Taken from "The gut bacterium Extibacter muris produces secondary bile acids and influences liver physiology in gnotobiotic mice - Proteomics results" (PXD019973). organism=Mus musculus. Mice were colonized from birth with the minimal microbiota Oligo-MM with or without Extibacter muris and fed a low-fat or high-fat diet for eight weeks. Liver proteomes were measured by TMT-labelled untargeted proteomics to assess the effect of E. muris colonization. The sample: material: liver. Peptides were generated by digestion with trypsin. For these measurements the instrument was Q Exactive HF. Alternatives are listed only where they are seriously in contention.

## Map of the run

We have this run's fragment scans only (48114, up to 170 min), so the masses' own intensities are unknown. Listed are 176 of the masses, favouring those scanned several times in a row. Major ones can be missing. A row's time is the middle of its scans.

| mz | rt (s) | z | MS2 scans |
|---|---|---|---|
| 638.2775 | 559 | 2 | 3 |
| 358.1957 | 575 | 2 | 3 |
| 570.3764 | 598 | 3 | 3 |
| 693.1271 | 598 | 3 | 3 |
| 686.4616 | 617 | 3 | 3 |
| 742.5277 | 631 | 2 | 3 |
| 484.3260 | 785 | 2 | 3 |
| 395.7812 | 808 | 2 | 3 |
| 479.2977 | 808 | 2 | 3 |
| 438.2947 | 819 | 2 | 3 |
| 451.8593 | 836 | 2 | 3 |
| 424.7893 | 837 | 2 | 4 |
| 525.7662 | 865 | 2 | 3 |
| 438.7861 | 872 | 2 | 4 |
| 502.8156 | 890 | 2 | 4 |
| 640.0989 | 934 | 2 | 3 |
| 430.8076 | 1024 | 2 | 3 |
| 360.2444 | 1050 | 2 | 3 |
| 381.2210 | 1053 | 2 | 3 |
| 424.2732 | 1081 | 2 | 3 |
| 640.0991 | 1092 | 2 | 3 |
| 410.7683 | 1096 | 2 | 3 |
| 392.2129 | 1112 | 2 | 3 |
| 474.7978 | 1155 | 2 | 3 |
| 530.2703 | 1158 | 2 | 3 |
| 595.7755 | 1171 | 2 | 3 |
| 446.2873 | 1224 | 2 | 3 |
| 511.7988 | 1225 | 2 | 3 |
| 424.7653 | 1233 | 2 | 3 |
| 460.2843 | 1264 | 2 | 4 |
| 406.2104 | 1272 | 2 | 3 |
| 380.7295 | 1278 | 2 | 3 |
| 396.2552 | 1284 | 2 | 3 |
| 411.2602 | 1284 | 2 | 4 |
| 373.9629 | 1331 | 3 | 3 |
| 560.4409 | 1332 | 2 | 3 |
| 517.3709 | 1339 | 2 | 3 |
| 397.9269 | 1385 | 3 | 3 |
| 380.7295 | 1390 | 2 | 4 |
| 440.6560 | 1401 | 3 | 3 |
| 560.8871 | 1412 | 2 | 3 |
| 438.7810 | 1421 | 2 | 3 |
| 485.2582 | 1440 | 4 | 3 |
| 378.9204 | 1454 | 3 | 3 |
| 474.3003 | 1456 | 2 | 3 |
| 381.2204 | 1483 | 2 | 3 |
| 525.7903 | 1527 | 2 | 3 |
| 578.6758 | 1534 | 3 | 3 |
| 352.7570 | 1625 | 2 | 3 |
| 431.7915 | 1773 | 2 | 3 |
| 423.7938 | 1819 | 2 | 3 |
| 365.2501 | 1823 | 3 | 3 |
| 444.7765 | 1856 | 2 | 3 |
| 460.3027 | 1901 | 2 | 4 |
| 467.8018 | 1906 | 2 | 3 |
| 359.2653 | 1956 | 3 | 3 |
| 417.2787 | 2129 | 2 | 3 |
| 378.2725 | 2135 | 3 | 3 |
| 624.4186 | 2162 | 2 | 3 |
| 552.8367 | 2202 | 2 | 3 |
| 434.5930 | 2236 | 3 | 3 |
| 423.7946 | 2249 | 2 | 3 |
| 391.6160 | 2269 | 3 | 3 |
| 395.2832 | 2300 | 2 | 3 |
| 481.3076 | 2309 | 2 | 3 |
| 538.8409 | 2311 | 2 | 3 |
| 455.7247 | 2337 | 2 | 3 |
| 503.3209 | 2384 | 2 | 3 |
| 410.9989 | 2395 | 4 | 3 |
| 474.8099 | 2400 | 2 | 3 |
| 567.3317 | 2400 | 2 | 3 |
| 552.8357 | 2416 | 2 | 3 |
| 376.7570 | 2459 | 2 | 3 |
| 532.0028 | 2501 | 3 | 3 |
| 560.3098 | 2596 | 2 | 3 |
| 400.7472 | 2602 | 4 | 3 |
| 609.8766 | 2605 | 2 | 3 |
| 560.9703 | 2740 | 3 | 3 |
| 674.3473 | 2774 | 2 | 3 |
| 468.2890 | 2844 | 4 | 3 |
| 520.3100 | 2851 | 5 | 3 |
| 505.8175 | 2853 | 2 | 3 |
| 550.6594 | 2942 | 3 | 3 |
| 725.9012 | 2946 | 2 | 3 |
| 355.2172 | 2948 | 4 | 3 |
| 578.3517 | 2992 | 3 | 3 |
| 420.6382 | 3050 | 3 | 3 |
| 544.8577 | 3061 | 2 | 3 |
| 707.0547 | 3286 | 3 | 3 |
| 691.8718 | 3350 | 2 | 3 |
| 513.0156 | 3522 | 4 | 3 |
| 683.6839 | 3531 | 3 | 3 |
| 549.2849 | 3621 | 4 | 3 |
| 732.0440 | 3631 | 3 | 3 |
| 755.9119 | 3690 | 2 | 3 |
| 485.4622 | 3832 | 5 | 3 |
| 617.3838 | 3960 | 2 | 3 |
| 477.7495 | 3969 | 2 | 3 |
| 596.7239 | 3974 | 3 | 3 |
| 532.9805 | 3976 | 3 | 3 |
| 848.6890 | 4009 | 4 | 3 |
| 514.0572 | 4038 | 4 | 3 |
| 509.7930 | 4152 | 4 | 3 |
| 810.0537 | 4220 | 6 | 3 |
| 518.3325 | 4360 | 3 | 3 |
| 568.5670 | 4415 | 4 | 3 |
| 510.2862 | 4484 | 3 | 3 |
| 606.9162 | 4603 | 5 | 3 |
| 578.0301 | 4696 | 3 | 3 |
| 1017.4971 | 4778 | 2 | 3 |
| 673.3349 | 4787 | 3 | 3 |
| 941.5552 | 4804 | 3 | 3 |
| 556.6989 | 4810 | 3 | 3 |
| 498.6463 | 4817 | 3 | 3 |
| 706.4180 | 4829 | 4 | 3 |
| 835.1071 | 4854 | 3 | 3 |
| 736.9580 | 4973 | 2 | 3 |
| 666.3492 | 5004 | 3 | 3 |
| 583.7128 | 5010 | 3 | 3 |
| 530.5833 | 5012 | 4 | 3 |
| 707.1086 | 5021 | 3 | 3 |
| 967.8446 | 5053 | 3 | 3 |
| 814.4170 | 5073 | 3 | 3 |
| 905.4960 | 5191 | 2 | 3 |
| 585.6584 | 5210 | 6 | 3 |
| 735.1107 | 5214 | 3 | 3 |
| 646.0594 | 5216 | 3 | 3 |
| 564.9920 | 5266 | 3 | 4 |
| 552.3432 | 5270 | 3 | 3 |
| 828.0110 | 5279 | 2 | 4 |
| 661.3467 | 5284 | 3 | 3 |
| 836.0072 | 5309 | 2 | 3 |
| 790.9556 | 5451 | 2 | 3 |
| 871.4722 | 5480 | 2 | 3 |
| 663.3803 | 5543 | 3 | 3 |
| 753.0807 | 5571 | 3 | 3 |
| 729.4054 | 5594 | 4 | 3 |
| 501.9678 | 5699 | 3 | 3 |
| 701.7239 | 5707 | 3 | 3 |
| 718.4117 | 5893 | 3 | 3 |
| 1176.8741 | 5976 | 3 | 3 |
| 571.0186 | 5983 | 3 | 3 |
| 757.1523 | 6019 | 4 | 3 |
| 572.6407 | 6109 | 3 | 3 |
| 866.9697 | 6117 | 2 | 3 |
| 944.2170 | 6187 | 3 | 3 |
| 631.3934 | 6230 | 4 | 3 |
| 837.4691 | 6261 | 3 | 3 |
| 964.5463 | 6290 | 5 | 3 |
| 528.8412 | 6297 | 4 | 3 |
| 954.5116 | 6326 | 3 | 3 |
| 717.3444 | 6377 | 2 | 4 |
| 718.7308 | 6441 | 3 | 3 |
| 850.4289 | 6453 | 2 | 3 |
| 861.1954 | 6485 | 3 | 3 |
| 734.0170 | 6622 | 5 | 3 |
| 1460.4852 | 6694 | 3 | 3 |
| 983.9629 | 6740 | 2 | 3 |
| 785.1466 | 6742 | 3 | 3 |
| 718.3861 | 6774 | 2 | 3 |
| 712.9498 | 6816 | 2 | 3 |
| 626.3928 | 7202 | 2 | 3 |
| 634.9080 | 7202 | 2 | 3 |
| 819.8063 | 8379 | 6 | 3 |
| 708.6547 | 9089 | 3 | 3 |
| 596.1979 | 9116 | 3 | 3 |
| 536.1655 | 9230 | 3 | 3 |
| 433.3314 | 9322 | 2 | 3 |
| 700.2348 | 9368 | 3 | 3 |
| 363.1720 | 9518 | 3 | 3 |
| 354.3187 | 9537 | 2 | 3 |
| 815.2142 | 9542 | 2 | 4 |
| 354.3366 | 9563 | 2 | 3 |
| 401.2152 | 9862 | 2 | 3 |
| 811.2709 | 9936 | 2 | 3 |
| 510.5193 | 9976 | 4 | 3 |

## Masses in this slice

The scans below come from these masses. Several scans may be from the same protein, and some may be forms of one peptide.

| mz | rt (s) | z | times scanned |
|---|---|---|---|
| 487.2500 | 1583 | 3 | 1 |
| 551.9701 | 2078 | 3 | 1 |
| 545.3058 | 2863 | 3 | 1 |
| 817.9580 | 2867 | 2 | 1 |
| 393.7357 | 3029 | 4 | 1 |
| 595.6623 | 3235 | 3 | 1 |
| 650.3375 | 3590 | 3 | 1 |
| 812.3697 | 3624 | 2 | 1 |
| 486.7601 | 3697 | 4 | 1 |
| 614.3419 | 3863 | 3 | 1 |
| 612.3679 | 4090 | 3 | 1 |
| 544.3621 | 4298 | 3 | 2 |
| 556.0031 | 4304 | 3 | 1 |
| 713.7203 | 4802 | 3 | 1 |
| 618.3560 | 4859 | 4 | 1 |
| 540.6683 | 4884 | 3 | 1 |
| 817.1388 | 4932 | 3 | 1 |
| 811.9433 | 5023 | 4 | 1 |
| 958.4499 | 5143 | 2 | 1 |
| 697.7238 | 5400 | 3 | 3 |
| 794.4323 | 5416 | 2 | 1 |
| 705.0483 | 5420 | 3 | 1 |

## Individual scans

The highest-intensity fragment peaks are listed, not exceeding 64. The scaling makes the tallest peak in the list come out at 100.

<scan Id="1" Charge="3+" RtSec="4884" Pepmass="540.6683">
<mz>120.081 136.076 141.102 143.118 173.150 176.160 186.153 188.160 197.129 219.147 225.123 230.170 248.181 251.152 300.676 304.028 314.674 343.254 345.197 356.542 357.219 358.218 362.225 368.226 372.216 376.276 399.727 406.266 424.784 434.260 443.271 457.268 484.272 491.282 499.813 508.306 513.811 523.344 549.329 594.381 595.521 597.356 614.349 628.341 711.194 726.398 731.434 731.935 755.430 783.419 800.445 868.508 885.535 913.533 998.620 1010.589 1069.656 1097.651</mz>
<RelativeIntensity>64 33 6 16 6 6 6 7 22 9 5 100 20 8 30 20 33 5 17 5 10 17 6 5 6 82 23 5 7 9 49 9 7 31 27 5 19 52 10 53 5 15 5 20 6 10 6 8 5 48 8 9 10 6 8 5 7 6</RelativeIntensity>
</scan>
Hits:
#1 [+229.1629]-DRLEGLLAFK[+229.1629]	0.99
Ions assigned:
y1: 376.276
y2: 523.344
y3: 594.381
b1: 345.197
b2++: 251.152
b4++: 372.216
b5: 800.445
b6: 913.533
b6++: 457.268
b7++: 513.811
b8: 1097.651
b8++: 549.329
b2-NH3: 484.272
b3-NH3: 597.356
b4-NH3: 726.398
b5-NH3: 783.419
b9-NH3++: 614.349
a6: 885.535
a8: 1069.656
immonium F: 120.081
tag ion: 230.170

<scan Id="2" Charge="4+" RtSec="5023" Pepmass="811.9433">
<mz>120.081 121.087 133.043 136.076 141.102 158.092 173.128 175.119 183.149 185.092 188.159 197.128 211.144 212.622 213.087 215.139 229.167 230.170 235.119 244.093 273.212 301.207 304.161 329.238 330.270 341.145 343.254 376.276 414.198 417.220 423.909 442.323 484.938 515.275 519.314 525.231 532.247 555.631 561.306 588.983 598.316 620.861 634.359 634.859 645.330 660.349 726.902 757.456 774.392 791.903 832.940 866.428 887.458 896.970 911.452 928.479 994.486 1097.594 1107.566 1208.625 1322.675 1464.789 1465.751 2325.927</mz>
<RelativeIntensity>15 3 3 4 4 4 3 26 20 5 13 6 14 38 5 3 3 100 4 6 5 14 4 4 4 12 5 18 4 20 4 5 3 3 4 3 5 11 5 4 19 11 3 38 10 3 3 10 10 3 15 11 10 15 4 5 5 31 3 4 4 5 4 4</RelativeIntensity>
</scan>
Hits: unassigned

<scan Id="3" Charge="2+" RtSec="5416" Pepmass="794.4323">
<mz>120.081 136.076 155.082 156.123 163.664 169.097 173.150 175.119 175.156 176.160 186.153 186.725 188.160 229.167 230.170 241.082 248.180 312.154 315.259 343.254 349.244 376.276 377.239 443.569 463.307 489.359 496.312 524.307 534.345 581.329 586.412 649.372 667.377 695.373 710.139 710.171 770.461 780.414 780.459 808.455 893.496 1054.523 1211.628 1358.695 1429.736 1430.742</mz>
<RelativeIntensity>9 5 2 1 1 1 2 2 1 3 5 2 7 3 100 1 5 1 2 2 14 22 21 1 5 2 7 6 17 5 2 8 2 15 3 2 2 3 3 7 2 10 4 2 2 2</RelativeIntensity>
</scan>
Hits:
#1 [+229.1629]-FFGNLMDASK[+229.1629]	0.99
Ions assigned:
y1: 376.276
y2: 463.307
y3: 534.345
y4: 649.372
y5: 780.414
y6: 893.496
y9: 1211.628
b1: 377.239
b2: 524.307
b3: 581.329
b4: 695.373
b5: 808.455
b7: 1054.523
a1: 349.244
a2: 496.312
a4: 667.377
a5: 780.459
immonium F: 120.081
tag ion: 230.170

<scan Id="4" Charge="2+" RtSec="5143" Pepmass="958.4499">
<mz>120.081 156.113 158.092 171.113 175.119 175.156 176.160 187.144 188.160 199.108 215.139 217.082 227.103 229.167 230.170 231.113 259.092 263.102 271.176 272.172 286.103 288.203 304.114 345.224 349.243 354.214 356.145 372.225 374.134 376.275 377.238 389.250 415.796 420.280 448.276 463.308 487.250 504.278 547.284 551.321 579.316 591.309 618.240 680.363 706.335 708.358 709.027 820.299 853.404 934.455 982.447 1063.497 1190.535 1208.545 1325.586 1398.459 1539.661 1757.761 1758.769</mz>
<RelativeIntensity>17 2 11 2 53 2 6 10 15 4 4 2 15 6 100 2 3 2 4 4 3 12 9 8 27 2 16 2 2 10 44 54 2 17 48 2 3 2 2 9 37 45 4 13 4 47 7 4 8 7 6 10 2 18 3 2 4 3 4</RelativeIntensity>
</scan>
Hits:
#1 [+229.1629]-FAMEPEEFDSDTLR	0.99
Ions assigned:
y1: 175.119
y2: 288.203
y3: 389.250
y4: 504.278
y5: 591.309
y6: 706.335
y7: 853.404
y8: 982.447
y10: 1208.545
y13: 1539.661
b1: 377.238
b2: 448.276
b3: 579.316
b4: 708.358
b6: 934.455
b7: 1063.497
b9: 1325.586
y1-NH3: 158.092
y2-NH3: 271.176
y3-NH3: 372.225
y4-NH3: 487.250
y10-H2O: 1190.535
a1: 349.243
a2: 420.280
a3: 551.321
a4: 680.363
TL-CO internal: 187.144
EP-CO internal: 199.108
TL internal: 215.139
DT internal: 217.082
EP internal: 227.103
EE internal: 259.092
FD internal: 263.102
SDT-H2O internal: 286.103
SDT internal: 304.114
EPE internal: 356.145
PEEFD internal: 618.240
immonium F: 120.081
tag ion: 230.170

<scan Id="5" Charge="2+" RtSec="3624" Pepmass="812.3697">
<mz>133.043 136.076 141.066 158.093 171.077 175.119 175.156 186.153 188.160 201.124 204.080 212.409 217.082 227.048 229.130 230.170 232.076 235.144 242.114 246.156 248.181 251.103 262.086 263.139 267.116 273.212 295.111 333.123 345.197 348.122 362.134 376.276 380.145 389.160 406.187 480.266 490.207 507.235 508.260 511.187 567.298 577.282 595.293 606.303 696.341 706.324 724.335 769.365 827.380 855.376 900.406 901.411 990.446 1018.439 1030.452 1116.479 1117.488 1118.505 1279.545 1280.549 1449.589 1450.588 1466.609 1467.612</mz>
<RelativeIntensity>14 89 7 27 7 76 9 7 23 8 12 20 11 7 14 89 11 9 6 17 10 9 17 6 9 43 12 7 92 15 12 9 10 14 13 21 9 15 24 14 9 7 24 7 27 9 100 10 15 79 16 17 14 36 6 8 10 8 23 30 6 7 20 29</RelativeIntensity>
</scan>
Hits:
#1 [+229.1629]-DYSEMYVTC[+57.0215]AR	0.99
Ions assigned:
y1: 175.119
y2: 246.156
y3: 406.187
y4: 507.235
y5: 606.303
y6: 769.365
y7: 900.406
y9: 1116.479
y10: 1279.545
b1: 345.197
b2: 508.260
b3: 595.293
b4: 724.335
b5: 855.376
b6: 1018.439
y1-NH3: 158.093
y2-NH3: 229.130
y3-NH3: 389.160
y4-NH3: 490.207
b3-H2O: 577.282
b4-H2O: 706.324
a2: 480.266
a3: 567.298
a4: 696.341
a5: 827.380
a6: 990.446
VT internal: 201.124
C[+57.0215]A-CO internal: 204.080
SE internal: 217.082
C[+57.0215]A internal: 232.076
YV-CO internal: 235.144
YS internal: 251.103
TC[+57.0215] internal: 262.086
YV internal: 263.139
MY-CO internal: 267.116
MY internal: 295.111
TC[+57.0215]A internal: 333.123
SEM internal: 348.122
YSE-H2O internal: 362.134
YSE internal: 380.145
YSEM internal: 511.187
immonium C(cam): 133.043
immonium Y: 136.076
tag ion: 230.170
y7 13C: 901.411
y9 13C: 1117.488
y10 13C: 1280.549

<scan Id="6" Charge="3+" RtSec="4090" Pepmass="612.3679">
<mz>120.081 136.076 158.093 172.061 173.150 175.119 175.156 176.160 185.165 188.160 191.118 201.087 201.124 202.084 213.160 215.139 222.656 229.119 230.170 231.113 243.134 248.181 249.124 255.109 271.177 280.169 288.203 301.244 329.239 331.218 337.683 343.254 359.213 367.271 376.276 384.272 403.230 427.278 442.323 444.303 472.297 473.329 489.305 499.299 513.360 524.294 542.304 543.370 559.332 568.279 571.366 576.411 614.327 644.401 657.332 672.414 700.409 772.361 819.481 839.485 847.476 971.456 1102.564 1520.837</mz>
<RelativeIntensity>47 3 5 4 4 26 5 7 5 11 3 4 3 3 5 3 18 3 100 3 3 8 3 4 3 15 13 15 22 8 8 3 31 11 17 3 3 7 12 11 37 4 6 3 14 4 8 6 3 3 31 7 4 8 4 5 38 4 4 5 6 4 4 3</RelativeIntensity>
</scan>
Hits:
#1 [+229.1629]-VLAMVDEDK[+229.1629]K[+229.1629]	0.99
Ions assigned:
y1: 376.276
y2++: 367.271
y4++: 489.305
b1: 329.239
b2: 442.323
b3: 513.360
b4: 644.401
b8: 1102.564
a1: 301.244
tag ion: 230.170

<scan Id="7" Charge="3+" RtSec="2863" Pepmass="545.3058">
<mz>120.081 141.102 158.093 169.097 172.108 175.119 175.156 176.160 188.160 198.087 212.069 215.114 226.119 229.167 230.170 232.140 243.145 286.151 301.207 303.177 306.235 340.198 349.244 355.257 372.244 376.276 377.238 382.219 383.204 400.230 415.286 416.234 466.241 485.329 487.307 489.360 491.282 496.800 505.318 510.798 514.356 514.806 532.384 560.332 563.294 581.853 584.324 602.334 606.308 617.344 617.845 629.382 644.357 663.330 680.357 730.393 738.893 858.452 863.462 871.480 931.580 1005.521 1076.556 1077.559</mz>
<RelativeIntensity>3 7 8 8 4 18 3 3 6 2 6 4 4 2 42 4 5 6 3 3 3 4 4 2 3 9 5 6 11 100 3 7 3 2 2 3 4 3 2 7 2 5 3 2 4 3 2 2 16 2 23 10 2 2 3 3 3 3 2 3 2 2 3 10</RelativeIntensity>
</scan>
Hits:
#1 [+229.1629]-FNDGK[+229.1629]VDPAGR	0.99
Ions assigned:
y1: 175.119
y2: 232.140
y3: 303.177
y4: 400.230
y8++: 514.806
b1: 377.238
b2: 491.282
b3: 606.308
b4: 663.330
b5++: 510.798
b6++: 560.332
b7++: 617.845
y1-NH3: 158.093
y2-NH3: 215.114
y3-NH3: 286.151
y4-H2O: 382.219
y4-NH3: 383.204
a1: 349.244
PA-CO internal: 141.102
PA internal: 169.097
PAG internal: 226.119
GK[+229.1629] internal: 415.286
GK[+229.1629]V internal: 514.356
DGK[+229.1629]V internal: 629.382
NDGK[+229.1629] internal: 644.357
immonium F: 120.081
tag ion: 230.170

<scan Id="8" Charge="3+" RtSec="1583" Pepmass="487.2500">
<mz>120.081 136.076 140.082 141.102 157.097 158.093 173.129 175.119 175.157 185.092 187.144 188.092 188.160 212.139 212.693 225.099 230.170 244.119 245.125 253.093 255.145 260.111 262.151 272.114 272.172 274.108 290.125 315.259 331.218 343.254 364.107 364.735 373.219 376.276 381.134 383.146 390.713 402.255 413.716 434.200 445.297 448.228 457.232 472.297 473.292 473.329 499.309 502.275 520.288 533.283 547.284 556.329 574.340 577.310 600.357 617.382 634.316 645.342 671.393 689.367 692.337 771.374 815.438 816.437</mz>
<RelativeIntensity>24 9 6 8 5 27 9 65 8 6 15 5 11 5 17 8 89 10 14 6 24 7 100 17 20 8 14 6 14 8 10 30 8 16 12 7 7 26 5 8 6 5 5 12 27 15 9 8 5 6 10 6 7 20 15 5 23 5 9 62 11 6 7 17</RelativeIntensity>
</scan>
Hits:
#1 [+229.1629]-TAATDHSLGDSR	0.99
Ions assigned:
y1: 175.119
y2: 262.151
y4: 434.200
y5: 547.284
y6: 634.316
y7: 771.374
b1: 331.218
b2: 402.255
b3: 473.292
b4: 574.340
b5: 689.367
b6++: 413.716
b7++: 457.232
y1-NH3: 158.093
y2-NH3: 245.125
b4-H2O: 556.329
b7-H2O++: 448.228
b9-H2O++: 533.283
a3: 445.297
HS internal: 225.099
DH internal: 253.093
tag ion: 230.170

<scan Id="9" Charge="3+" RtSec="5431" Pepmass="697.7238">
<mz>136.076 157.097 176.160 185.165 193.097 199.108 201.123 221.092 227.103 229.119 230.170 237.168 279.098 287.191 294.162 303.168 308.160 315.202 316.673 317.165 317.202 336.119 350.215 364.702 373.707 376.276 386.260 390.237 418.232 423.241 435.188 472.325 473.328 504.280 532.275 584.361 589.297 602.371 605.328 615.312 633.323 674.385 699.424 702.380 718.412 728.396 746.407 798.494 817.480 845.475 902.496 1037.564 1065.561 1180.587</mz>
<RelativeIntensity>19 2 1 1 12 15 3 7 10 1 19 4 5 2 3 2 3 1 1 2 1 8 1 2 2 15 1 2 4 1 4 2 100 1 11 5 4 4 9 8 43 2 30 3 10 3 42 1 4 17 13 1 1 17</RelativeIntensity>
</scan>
Hits:
#1 [+229.1629]-GMNTLVGYDLVPEPK[+229.1629]	0.99
Ions assigned:
y1: 376.276
y2: 473.328
y2++: 237.168
y3: 602.371
y4: 699.424
y4++: 350.215
y5: 798.494
b1: 287.191
b2: 418.232
b3: 532.275
b4: 633.323
b5: 746.407
b6: 845.475
b7: 902.496
b8: 1065.561
b9: 1180.587
y3-H2O: 584.361
b4-H2O: 615.312
b5-H2O: 728.396
a2: 390.237
a3: 504.280
a4: 605.328
a5: 718.412
a6: 817.480
a8: 1037.564
VG internal: 157.097
GY-CO internal: 193.097
PE-CO internal: 199.108
DL-CO internal: 201.123
GY internal: 221.092
PE internal: 227.103
DL internal: 229.119
YD internal: 279.098
GYD internal: 336.119
VGYD internal: 435.188
immonium Y: 136.076
tag ion: 230.170

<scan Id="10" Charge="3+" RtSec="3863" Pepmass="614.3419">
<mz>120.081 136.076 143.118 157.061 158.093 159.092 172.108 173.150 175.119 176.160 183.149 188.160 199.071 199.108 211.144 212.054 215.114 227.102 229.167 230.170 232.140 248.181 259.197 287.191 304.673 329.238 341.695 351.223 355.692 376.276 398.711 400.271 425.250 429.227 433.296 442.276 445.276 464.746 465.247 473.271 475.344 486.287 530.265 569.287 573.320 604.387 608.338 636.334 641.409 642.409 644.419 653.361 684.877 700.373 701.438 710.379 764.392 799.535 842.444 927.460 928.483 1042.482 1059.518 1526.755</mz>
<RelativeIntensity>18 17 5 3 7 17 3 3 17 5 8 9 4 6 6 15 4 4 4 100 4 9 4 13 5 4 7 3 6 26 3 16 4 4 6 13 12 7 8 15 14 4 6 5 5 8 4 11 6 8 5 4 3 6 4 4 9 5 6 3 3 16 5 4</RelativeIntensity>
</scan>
Hits:
#1 [+229.1629]-GWYQYDK[+229.1629]PLGR	0.99
Ions assigned:
y1: 175.119
y2: 232.140
y4: 442.276
y5: 799.535
y5++: 400.271
y9++: 684.877
b1: 287.191
b2: 473.271
b3: 636.334
b4: 764.392
b5: 927.460
b6: 1042.482
b7++: 700.373
y1-NH3: 158.093
y2-NH3: 215.114
y4-NH3: 425.250
a1: 259.197
a2: 445.276
p-H2O+++: 608.338
immonium Y: 136.076
immonium W: 159.092
tag ion: 230.170

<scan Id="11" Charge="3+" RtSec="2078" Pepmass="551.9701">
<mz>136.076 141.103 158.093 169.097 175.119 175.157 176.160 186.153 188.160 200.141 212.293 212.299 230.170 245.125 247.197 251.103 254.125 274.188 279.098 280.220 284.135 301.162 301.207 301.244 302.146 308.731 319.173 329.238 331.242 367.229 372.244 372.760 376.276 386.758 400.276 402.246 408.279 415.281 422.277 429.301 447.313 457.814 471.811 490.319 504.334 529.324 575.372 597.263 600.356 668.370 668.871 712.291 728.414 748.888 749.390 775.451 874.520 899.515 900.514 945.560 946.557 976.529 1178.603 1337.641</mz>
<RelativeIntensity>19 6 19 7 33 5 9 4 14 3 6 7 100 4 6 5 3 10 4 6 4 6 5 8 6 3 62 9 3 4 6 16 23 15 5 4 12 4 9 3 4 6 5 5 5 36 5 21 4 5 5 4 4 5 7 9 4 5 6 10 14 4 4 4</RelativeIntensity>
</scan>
Hits:
#1 [+229.1629]-K[+229.1629]GQAVDYDGSR	0.99
Ions assigned:
y1: 175.119
y3: 319.173
y5: 597.263
y6: 712.291
b3++: 386.758
b4++: 422.277
b5++: 471.811
b6++: 529.324
b8++: 668.370
y1-NH3: 158.093
y2-NH3: 245.125
y3-H2O: 301.162
y3-NH3: 302.146
immonium Y: 136.076
tag ion: 230.170
b8++ 13C: 668.871

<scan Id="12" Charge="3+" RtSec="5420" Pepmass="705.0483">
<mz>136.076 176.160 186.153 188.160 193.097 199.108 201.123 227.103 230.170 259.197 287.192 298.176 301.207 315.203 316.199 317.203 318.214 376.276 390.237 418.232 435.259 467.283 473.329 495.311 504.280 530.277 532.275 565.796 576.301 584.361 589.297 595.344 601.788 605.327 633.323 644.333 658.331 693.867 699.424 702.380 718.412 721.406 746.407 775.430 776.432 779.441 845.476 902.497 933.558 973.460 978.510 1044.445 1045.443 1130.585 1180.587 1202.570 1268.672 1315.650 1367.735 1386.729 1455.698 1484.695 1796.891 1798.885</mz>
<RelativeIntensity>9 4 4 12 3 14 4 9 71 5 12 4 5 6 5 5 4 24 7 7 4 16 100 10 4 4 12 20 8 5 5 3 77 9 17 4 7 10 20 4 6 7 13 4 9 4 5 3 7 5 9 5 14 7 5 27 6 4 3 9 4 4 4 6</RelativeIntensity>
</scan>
Hits: no confident match

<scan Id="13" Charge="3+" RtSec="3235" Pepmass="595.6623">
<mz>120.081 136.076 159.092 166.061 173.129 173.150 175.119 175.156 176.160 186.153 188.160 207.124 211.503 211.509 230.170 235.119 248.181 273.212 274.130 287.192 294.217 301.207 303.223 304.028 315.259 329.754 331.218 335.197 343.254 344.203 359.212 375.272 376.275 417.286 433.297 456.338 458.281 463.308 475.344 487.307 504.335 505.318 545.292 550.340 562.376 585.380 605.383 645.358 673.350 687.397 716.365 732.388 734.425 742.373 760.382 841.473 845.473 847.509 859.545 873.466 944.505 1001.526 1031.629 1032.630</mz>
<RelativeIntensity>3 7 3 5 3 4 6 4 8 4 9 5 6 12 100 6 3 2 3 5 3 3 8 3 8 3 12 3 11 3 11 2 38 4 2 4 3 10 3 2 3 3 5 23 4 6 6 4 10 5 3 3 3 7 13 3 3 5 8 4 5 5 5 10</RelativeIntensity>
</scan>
Hits:
#1 [+229.1629]-EWQSLAGPHSSK[+229.1629]	0.99
Ions assigned:
y1: 376.275
y2: 463.308
y3: 550.340
y4: 687.397
y4++: 344.203
y6: 841.473
b1: 359.212
b2: 545.292
b3: 673.350
b4: 760.382
b5: 873.466
b6: 944.505
b7: 1001.526
y4-H2O++: 335.197
b4-H2O: 742.373
a1: 331.218
a3: 645.358
a4: 732.388
a5: 845.473
immonium W: 159.092
tag ion: 230.170

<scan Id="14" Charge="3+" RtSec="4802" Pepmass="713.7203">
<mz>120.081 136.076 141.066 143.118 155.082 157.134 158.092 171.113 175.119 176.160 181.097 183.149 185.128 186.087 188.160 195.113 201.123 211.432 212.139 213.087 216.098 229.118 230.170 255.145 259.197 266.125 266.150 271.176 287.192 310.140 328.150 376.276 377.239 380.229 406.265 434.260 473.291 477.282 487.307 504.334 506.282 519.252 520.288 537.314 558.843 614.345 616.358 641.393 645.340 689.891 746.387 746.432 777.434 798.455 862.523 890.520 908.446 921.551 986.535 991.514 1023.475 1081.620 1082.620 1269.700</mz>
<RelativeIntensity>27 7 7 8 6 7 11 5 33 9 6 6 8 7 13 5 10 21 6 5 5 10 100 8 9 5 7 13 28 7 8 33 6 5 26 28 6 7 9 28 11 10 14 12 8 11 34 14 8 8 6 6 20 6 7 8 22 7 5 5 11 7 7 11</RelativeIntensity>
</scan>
Hits:
#1 [+229.1629]-GFPIK[+229.1629]DDFLEQSER	0.99
Ions assigned:
y1: 175.119
y4: 519.252
y7: 908.446
y8: 1023.475
b1: 287.192
b2: 434.260
b6++: 558.843
b7++: 616.358
b8++: 689.891
b9++: 746.432
y1-NH3: 158.092
a1: 259.197
a2: 406.265
PIK[+229.1629]DD internal: 798.455
immonium F: 120.081
tag ion: 230.170

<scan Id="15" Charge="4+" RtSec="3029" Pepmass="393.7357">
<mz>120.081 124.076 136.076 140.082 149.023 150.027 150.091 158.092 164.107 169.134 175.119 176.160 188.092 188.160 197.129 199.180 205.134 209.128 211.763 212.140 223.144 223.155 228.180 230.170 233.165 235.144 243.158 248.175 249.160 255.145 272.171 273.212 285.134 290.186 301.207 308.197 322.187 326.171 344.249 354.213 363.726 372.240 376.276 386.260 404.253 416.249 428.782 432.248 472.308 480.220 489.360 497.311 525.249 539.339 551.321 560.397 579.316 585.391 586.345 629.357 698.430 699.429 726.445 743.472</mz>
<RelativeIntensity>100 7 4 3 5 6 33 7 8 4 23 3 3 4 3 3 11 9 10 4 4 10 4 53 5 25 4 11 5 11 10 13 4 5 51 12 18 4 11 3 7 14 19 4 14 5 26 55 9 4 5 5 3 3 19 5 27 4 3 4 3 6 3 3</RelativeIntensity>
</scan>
Hits:
#1 [+229.1629]-AMFHINK[+229.1629]PR	0.99
Ions assigned:
y1: 175.119
y2: 272.171
y4: 743.472
y4++: 372.240
y5++: 428.782
y6++: 497.311
y6++++: 249.160
b1: 301.207
b2: 432.248
b3: 579.316
y1-NH3: 158.092
y2-NH3: 255.145
y4-NH3: 726.445
y4-NH3++: 363.726
a1: 273.212
a2: 404.253
a3: 551.321
FH internal: 285.134
NK[+229.1629] internal: 472.308
INK[+229.1629] internal: 585.391
immonium F: 120.081
tag ion: 230.170

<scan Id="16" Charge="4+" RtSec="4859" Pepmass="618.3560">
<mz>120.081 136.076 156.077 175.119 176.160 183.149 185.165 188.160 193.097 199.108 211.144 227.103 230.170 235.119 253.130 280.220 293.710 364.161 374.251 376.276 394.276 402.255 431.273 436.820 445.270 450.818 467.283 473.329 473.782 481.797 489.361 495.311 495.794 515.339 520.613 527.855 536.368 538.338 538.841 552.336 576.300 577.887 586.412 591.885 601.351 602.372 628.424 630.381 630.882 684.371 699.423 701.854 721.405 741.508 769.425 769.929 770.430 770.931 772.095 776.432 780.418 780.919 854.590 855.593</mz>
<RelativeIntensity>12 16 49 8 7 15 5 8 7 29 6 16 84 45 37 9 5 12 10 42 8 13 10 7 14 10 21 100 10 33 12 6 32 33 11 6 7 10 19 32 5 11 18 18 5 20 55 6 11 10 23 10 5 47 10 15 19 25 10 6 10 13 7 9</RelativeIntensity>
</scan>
Relative to scan 9, the neutral mass is about 379.25 Da heavier. Shared peaks include scan 9's y1, y2, y3 and y4.
Hits:
#1 [+229.1629]-K[+229.1629]GMNTLVGYDLVPEPK[+229.1629] with a sodium ion in place of a proton (+21.982 Da); the site is not settled	0.90
Ions assigned:
y1: 376.276
y2: 473.329
y3: 602.372
y4: 699.423
y10++: 684.371
b4++: 445.270
b5++: 495.794
b6++: 552.336
b8++: 630.381
b10++: 780.418
immonium Y: 136.076
tag ion: 230.170
b10++ 13C: 780.919

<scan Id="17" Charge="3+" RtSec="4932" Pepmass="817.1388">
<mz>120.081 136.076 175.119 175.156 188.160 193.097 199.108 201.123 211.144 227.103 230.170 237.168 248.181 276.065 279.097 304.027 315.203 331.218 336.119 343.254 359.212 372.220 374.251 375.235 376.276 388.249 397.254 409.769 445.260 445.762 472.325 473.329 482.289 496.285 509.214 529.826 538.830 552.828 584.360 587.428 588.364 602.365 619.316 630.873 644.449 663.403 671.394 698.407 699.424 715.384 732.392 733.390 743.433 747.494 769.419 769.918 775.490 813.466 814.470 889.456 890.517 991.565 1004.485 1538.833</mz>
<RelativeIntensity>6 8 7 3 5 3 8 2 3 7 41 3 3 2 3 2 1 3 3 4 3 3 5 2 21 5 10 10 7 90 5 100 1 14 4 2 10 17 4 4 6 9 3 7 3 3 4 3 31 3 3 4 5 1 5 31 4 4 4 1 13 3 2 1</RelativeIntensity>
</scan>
Relative to scan 16, the neutral mass is about 21.00 Da lighter. Shared peaks include scan 16's y1, y2, y3 and y4. Moved by the same mass, divided by the ion's charge: that scan's b10++ to 769.918.
Hits:
#1 [+229.1629]-K[+229.1629]GMN[+0.9840]TLVGYDLVPEPK[+229.1629]	0.99
Ions assigned:
y1: 376.276
y2: 473.329
y2++: 237.168
y3: 602.365
y4: 699.424
b1: 587.428
b2: 644.449
b3: 775.490
b3++: 388.249
b4: 890.517
b4++: 445.762
b5: 991.565
b5++: 496.285
b6++: 552.828
b8++: 630.873
b10: 1538.833
b10++: 769.918
y3-H2O: 584.360
a3: 747.494
PE-CO internal: 199.108
PE internal: 227.103
YD internal: 279.097
GYD internal: 336.119
immonium Y: 136.076
tag ion: 230.170

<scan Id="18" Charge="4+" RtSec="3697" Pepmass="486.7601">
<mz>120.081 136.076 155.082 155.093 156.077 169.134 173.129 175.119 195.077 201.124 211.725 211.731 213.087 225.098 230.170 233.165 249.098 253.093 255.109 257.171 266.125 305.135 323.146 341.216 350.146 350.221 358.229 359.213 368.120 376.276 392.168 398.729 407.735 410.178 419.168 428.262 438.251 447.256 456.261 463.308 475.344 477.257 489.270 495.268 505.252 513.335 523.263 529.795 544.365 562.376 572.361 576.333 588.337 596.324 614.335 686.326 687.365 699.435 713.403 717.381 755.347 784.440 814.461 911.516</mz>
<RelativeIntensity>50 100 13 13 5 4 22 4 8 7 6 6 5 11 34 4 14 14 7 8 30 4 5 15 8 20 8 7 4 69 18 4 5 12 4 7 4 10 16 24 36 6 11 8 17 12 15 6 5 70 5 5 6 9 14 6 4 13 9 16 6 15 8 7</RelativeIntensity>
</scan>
Hits:
#1 HQGSLYSLFPDHSVK[+229.1629]	0.99
Ions assigned:
y1: 376.276
y2: 475.344
y3: 562.376
y4: 699.435
y4++: 350.221
y5: 814.461
y5++: 407.735
y6: 911.516
y6++: 456.261
y7++: 529.795
b2: 266.125
b3: 323.146
b4: 410.178
b5: 523.263
b6: 686.326
y3-H2O: 544.365
y4-H2O++: 341.216
y5-H2O++: 398.729
y6-H2O++: 447.256
b2-NH3: 249.098
b3-H2O: 305.135
b4-H2O: 392.168
b5-H2O: 505.252
b7-H2O: 755.347
a5: 495.268
SL-CO internal: 173.129
SL internal: 201.124
PD internal: 213.087
HS internal: 225.098
DH internal: 253.093
PDH internal: 350.146
immonium F: 120.081
immonium Y: 136.076
tag ion: 230.170

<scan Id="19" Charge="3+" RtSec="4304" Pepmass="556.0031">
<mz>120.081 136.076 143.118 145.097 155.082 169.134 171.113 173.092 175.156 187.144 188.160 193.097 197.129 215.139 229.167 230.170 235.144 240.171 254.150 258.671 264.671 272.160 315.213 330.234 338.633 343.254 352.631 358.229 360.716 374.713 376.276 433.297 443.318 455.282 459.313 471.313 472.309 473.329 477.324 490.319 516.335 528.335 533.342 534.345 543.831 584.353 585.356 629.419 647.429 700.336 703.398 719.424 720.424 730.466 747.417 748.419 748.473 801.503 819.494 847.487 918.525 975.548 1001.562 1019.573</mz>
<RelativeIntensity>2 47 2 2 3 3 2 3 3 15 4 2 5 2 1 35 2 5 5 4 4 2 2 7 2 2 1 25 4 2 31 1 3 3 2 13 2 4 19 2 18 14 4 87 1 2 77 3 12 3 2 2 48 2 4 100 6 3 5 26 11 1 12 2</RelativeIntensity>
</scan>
Hits:
#1 [+229.1629]-QLGGYVATIGTK[+229.1629]	0.99
Ions assigned:
y1: 376.276
y2: 477.324
y3: 534.345
y4: 647.429
y5: 748.473
b1: 358.229
b2: 471.313
b3: 528.335
b4: 585.356
b5: 748.419
b6: 847.487
b7: 918.525
b8: 1019.573
y2-H2O: 459.313
y3-H2O: 516.335
y3-H2O++: 258.671
y4-H2O: 629.419
y4-H2O++: 315.213
y5-H2O: 730.466
y6-H2O: 801.503
b8-H2O: 1001.562
a1: 330.234
a2: 443.318
a5: 720.424
a6: 819.494
LG-CO internal: 143.118
AT-CO internal: 145.097
AT-H2O internal: 155.082
LG internal: 171.113
AT internal: 173.092
TI-CO internal: 187.144
TI-H2O internal: 197.129
TI internal: 215.139
VAT-H2O internal: 254.150
VAT internal: 272.160
immonium Y: 136.076
tag ion: 230.170

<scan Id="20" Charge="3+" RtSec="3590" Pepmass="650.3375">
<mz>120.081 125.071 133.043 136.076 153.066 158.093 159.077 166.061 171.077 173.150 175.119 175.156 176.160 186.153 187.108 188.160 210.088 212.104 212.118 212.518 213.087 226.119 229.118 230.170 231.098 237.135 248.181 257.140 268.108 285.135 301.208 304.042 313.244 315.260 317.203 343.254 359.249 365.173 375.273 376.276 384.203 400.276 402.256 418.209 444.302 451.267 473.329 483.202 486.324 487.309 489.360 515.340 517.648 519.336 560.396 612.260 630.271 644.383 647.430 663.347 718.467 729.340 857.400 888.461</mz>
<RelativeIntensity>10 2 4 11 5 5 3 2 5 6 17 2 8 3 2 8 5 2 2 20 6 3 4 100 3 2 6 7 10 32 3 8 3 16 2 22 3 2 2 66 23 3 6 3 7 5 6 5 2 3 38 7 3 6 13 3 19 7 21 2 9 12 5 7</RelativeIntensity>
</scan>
Hits:
#1 FHVMDVQGSTEASAIK[+229.1629]	0.99
Ions assigned:
y1: 376.276
y2: 489.360
y3: 560.396
y4: 647.430
y5: 718.467
b2: 285.135
b3: 384.203
b5: 630.271
b6: 729.340
b6++: 365.173
b7: 857.400
y1-NH3: 359.249
b5-H2O: 612.260
a2: 257.140
AS internal: 159.077
TE-H2O internal: 213.087
TE internal: 231.098
HV internal: 237.135
HVMD internal: 483.202
immonium F: 120.081
tag ion: 230.170

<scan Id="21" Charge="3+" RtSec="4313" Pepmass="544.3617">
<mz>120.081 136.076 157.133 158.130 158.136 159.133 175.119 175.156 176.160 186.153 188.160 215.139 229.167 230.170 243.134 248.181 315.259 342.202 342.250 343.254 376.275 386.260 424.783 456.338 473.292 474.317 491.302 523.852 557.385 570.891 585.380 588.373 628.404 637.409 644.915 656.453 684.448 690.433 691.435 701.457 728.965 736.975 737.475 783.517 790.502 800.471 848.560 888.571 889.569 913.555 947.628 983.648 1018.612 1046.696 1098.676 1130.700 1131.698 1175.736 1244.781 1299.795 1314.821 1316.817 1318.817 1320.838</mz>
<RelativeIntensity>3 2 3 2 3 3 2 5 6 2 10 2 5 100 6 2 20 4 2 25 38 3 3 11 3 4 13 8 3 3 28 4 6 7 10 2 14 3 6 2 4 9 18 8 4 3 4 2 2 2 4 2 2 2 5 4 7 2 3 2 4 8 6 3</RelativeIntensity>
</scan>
Hits:
#1 [+229.1629]-ILEVVK[+229.1629]DK[+229.1629]	0.99
Ions assigned:
y1: 376.275
y2: 491.302
y3: 848.560
y3++: 424.783
y4: 947.628
y4++: 474.317
y5: 1046.696
y5++: 523.852
y6: 1175.736
y6++: 588.373
y7++: 644.915
b1: 343.254
b2: 456.338
b3: 585.380
b4: 684.448
b5: 783.517
b6++: 570.891
b7++: 628.404
y2-H2O: 473.292
a1: 315.259
a3: 557.385
a4: 656.453
LE-CO internal: 215.139
LE internal: 243.134
LEV internal: 342.202
tag ion: 230.170

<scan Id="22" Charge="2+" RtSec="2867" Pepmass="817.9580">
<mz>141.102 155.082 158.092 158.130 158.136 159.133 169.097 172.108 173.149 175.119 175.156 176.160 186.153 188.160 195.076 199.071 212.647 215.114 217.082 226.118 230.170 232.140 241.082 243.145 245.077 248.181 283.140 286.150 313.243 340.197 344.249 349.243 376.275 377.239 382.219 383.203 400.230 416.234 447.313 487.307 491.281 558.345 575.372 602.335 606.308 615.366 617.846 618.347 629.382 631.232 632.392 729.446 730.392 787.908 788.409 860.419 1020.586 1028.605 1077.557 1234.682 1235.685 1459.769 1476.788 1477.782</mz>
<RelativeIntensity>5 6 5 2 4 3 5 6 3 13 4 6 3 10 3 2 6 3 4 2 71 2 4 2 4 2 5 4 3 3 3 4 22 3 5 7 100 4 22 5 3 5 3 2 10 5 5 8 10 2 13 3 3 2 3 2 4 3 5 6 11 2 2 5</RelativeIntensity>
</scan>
Hits:
#1 [+229.1629]-FNDGK[+229.1629]VDPAGR via the M+1 peak	0.99
Ions assigned:
y1: 175.119
y2: 232.140
y4: 400.230
y8: 1028.605
b1: 377.239
b2: 491.281
b3: 606.308
b5: 1020.586
b7: 1234.682
b7++: 617.846
y1-NH3: 158.092
y2-NH3: 215.114
y3-NH3: 286.150
y4-H2O: 382.219
y4-NH3: 383.203
a1: 349.243
PAG internal: 226.118
DGK[+229.1629]V internal: 629.382
tag ion: 230.170
b7++ 13C: 618.347
b7 13C: 1235.685

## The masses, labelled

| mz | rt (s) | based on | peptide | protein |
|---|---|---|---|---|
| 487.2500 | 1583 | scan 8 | [+229.1629]-TAATDHSLGDSR | Tgoln1 (or a close relative) |
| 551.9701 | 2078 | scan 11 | [+229.1629]-K[+229.1629]GQAVDYDGSR | Pdia4 |
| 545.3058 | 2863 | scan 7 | [+229.1629]-FNDGK[+229.1629]VDPAGR | Rgn |
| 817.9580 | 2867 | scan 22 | [+229.1629]-FNDGK[+229.1629]VDPAGR via the M+1 peak | Rgn |
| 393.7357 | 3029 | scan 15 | [+229.1629]-AMFHINK[+229.1629]PR | Fetub |
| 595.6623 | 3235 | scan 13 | [+229.1629]-EWQSLAGPHSSK[+229.1629] | Ehhadh |
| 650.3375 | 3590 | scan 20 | FHVMDVQGSTEASAIK[+229.1629] | Pdia4 |
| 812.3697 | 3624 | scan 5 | [+229.1629]-DYSEMYVTC[+57.0215]AR | Rgn |
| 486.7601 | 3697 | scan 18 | HQGSLYSLFPDHSVK[+229.1629] | Rgn |
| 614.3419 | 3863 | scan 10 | [+229.1629]-GWYQYDK[+229.1629]PLGR | Ehhadh |
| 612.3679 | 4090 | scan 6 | [+229.1629]-VLAMVDEDK[+229.1629]K[+229.1629] | Rgn |
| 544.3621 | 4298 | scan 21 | [+229.1629]-ILEVVK[+229.1629]DK[+229.1629] | Cox5a |
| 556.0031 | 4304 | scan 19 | [+229.1629]-QLGGYVATIGTK[+229.1629] | Rgn |
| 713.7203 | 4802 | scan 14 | [+229.1629]-GFPIK[+229.1629]DDFLEQSER | Serpinf2 |
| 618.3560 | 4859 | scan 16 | [+229.1629]-K[+229.1629]GMNTLVGYDLVPEPK[+229.1629] with a sodium ion in place of a proton (+21.982 Da) (unlocalised) | Cox5a |
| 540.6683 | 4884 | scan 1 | [+229.1629]-DRLEGLLAFK[+229.1629] | Auh |
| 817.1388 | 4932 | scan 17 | [+229.1629]-K[+229.1629]GMN[+0.9840]TLVGYDLVPEPK[+229.1629] | Cox5a |
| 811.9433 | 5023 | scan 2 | unknown | - |
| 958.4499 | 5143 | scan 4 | [+229.1629]-FAMEPEEFDSDTLR | Pdia4 |
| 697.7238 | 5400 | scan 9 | [+229.1629]-GMNTLVGYDLVPEPK[+229.1629] | Cox5a |
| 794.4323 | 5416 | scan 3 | [+229.1629]-FFGNLMDASK[+229.1629] | Pgm1 |
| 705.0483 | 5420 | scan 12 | unknown | - |

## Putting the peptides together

- Scans 4, 11 and 20: 3 peptides of Protein disulfide-isomerase A4 (Pdia4, P08003). These scans cover residues 138-148, 364-379 and 479-492 of its 638 residues.
- Scans 5, 6, 7, 18, 19 and 22: 5 peptides of Regucalcin (Rgn, Q64374). These scans cover residues 65-76, 89-98, 102-112, 130-144 and 254-264 of its 299 residues.
- Scans 9, 16, 17 and 21: 3 peptides of Cytochrome c oxidase subunit 5A, mitochondrial (Cox5a, P12787). These scans cover residues 68-83 and 104-111 of its 146 residues.
- Scans 10 and 13: 2 peptides of Peroxisomal bifunctional enzyme (Ehhadh, Q9DBM2). These scans cover residues 573-583 and 706-717 of its 718 residues.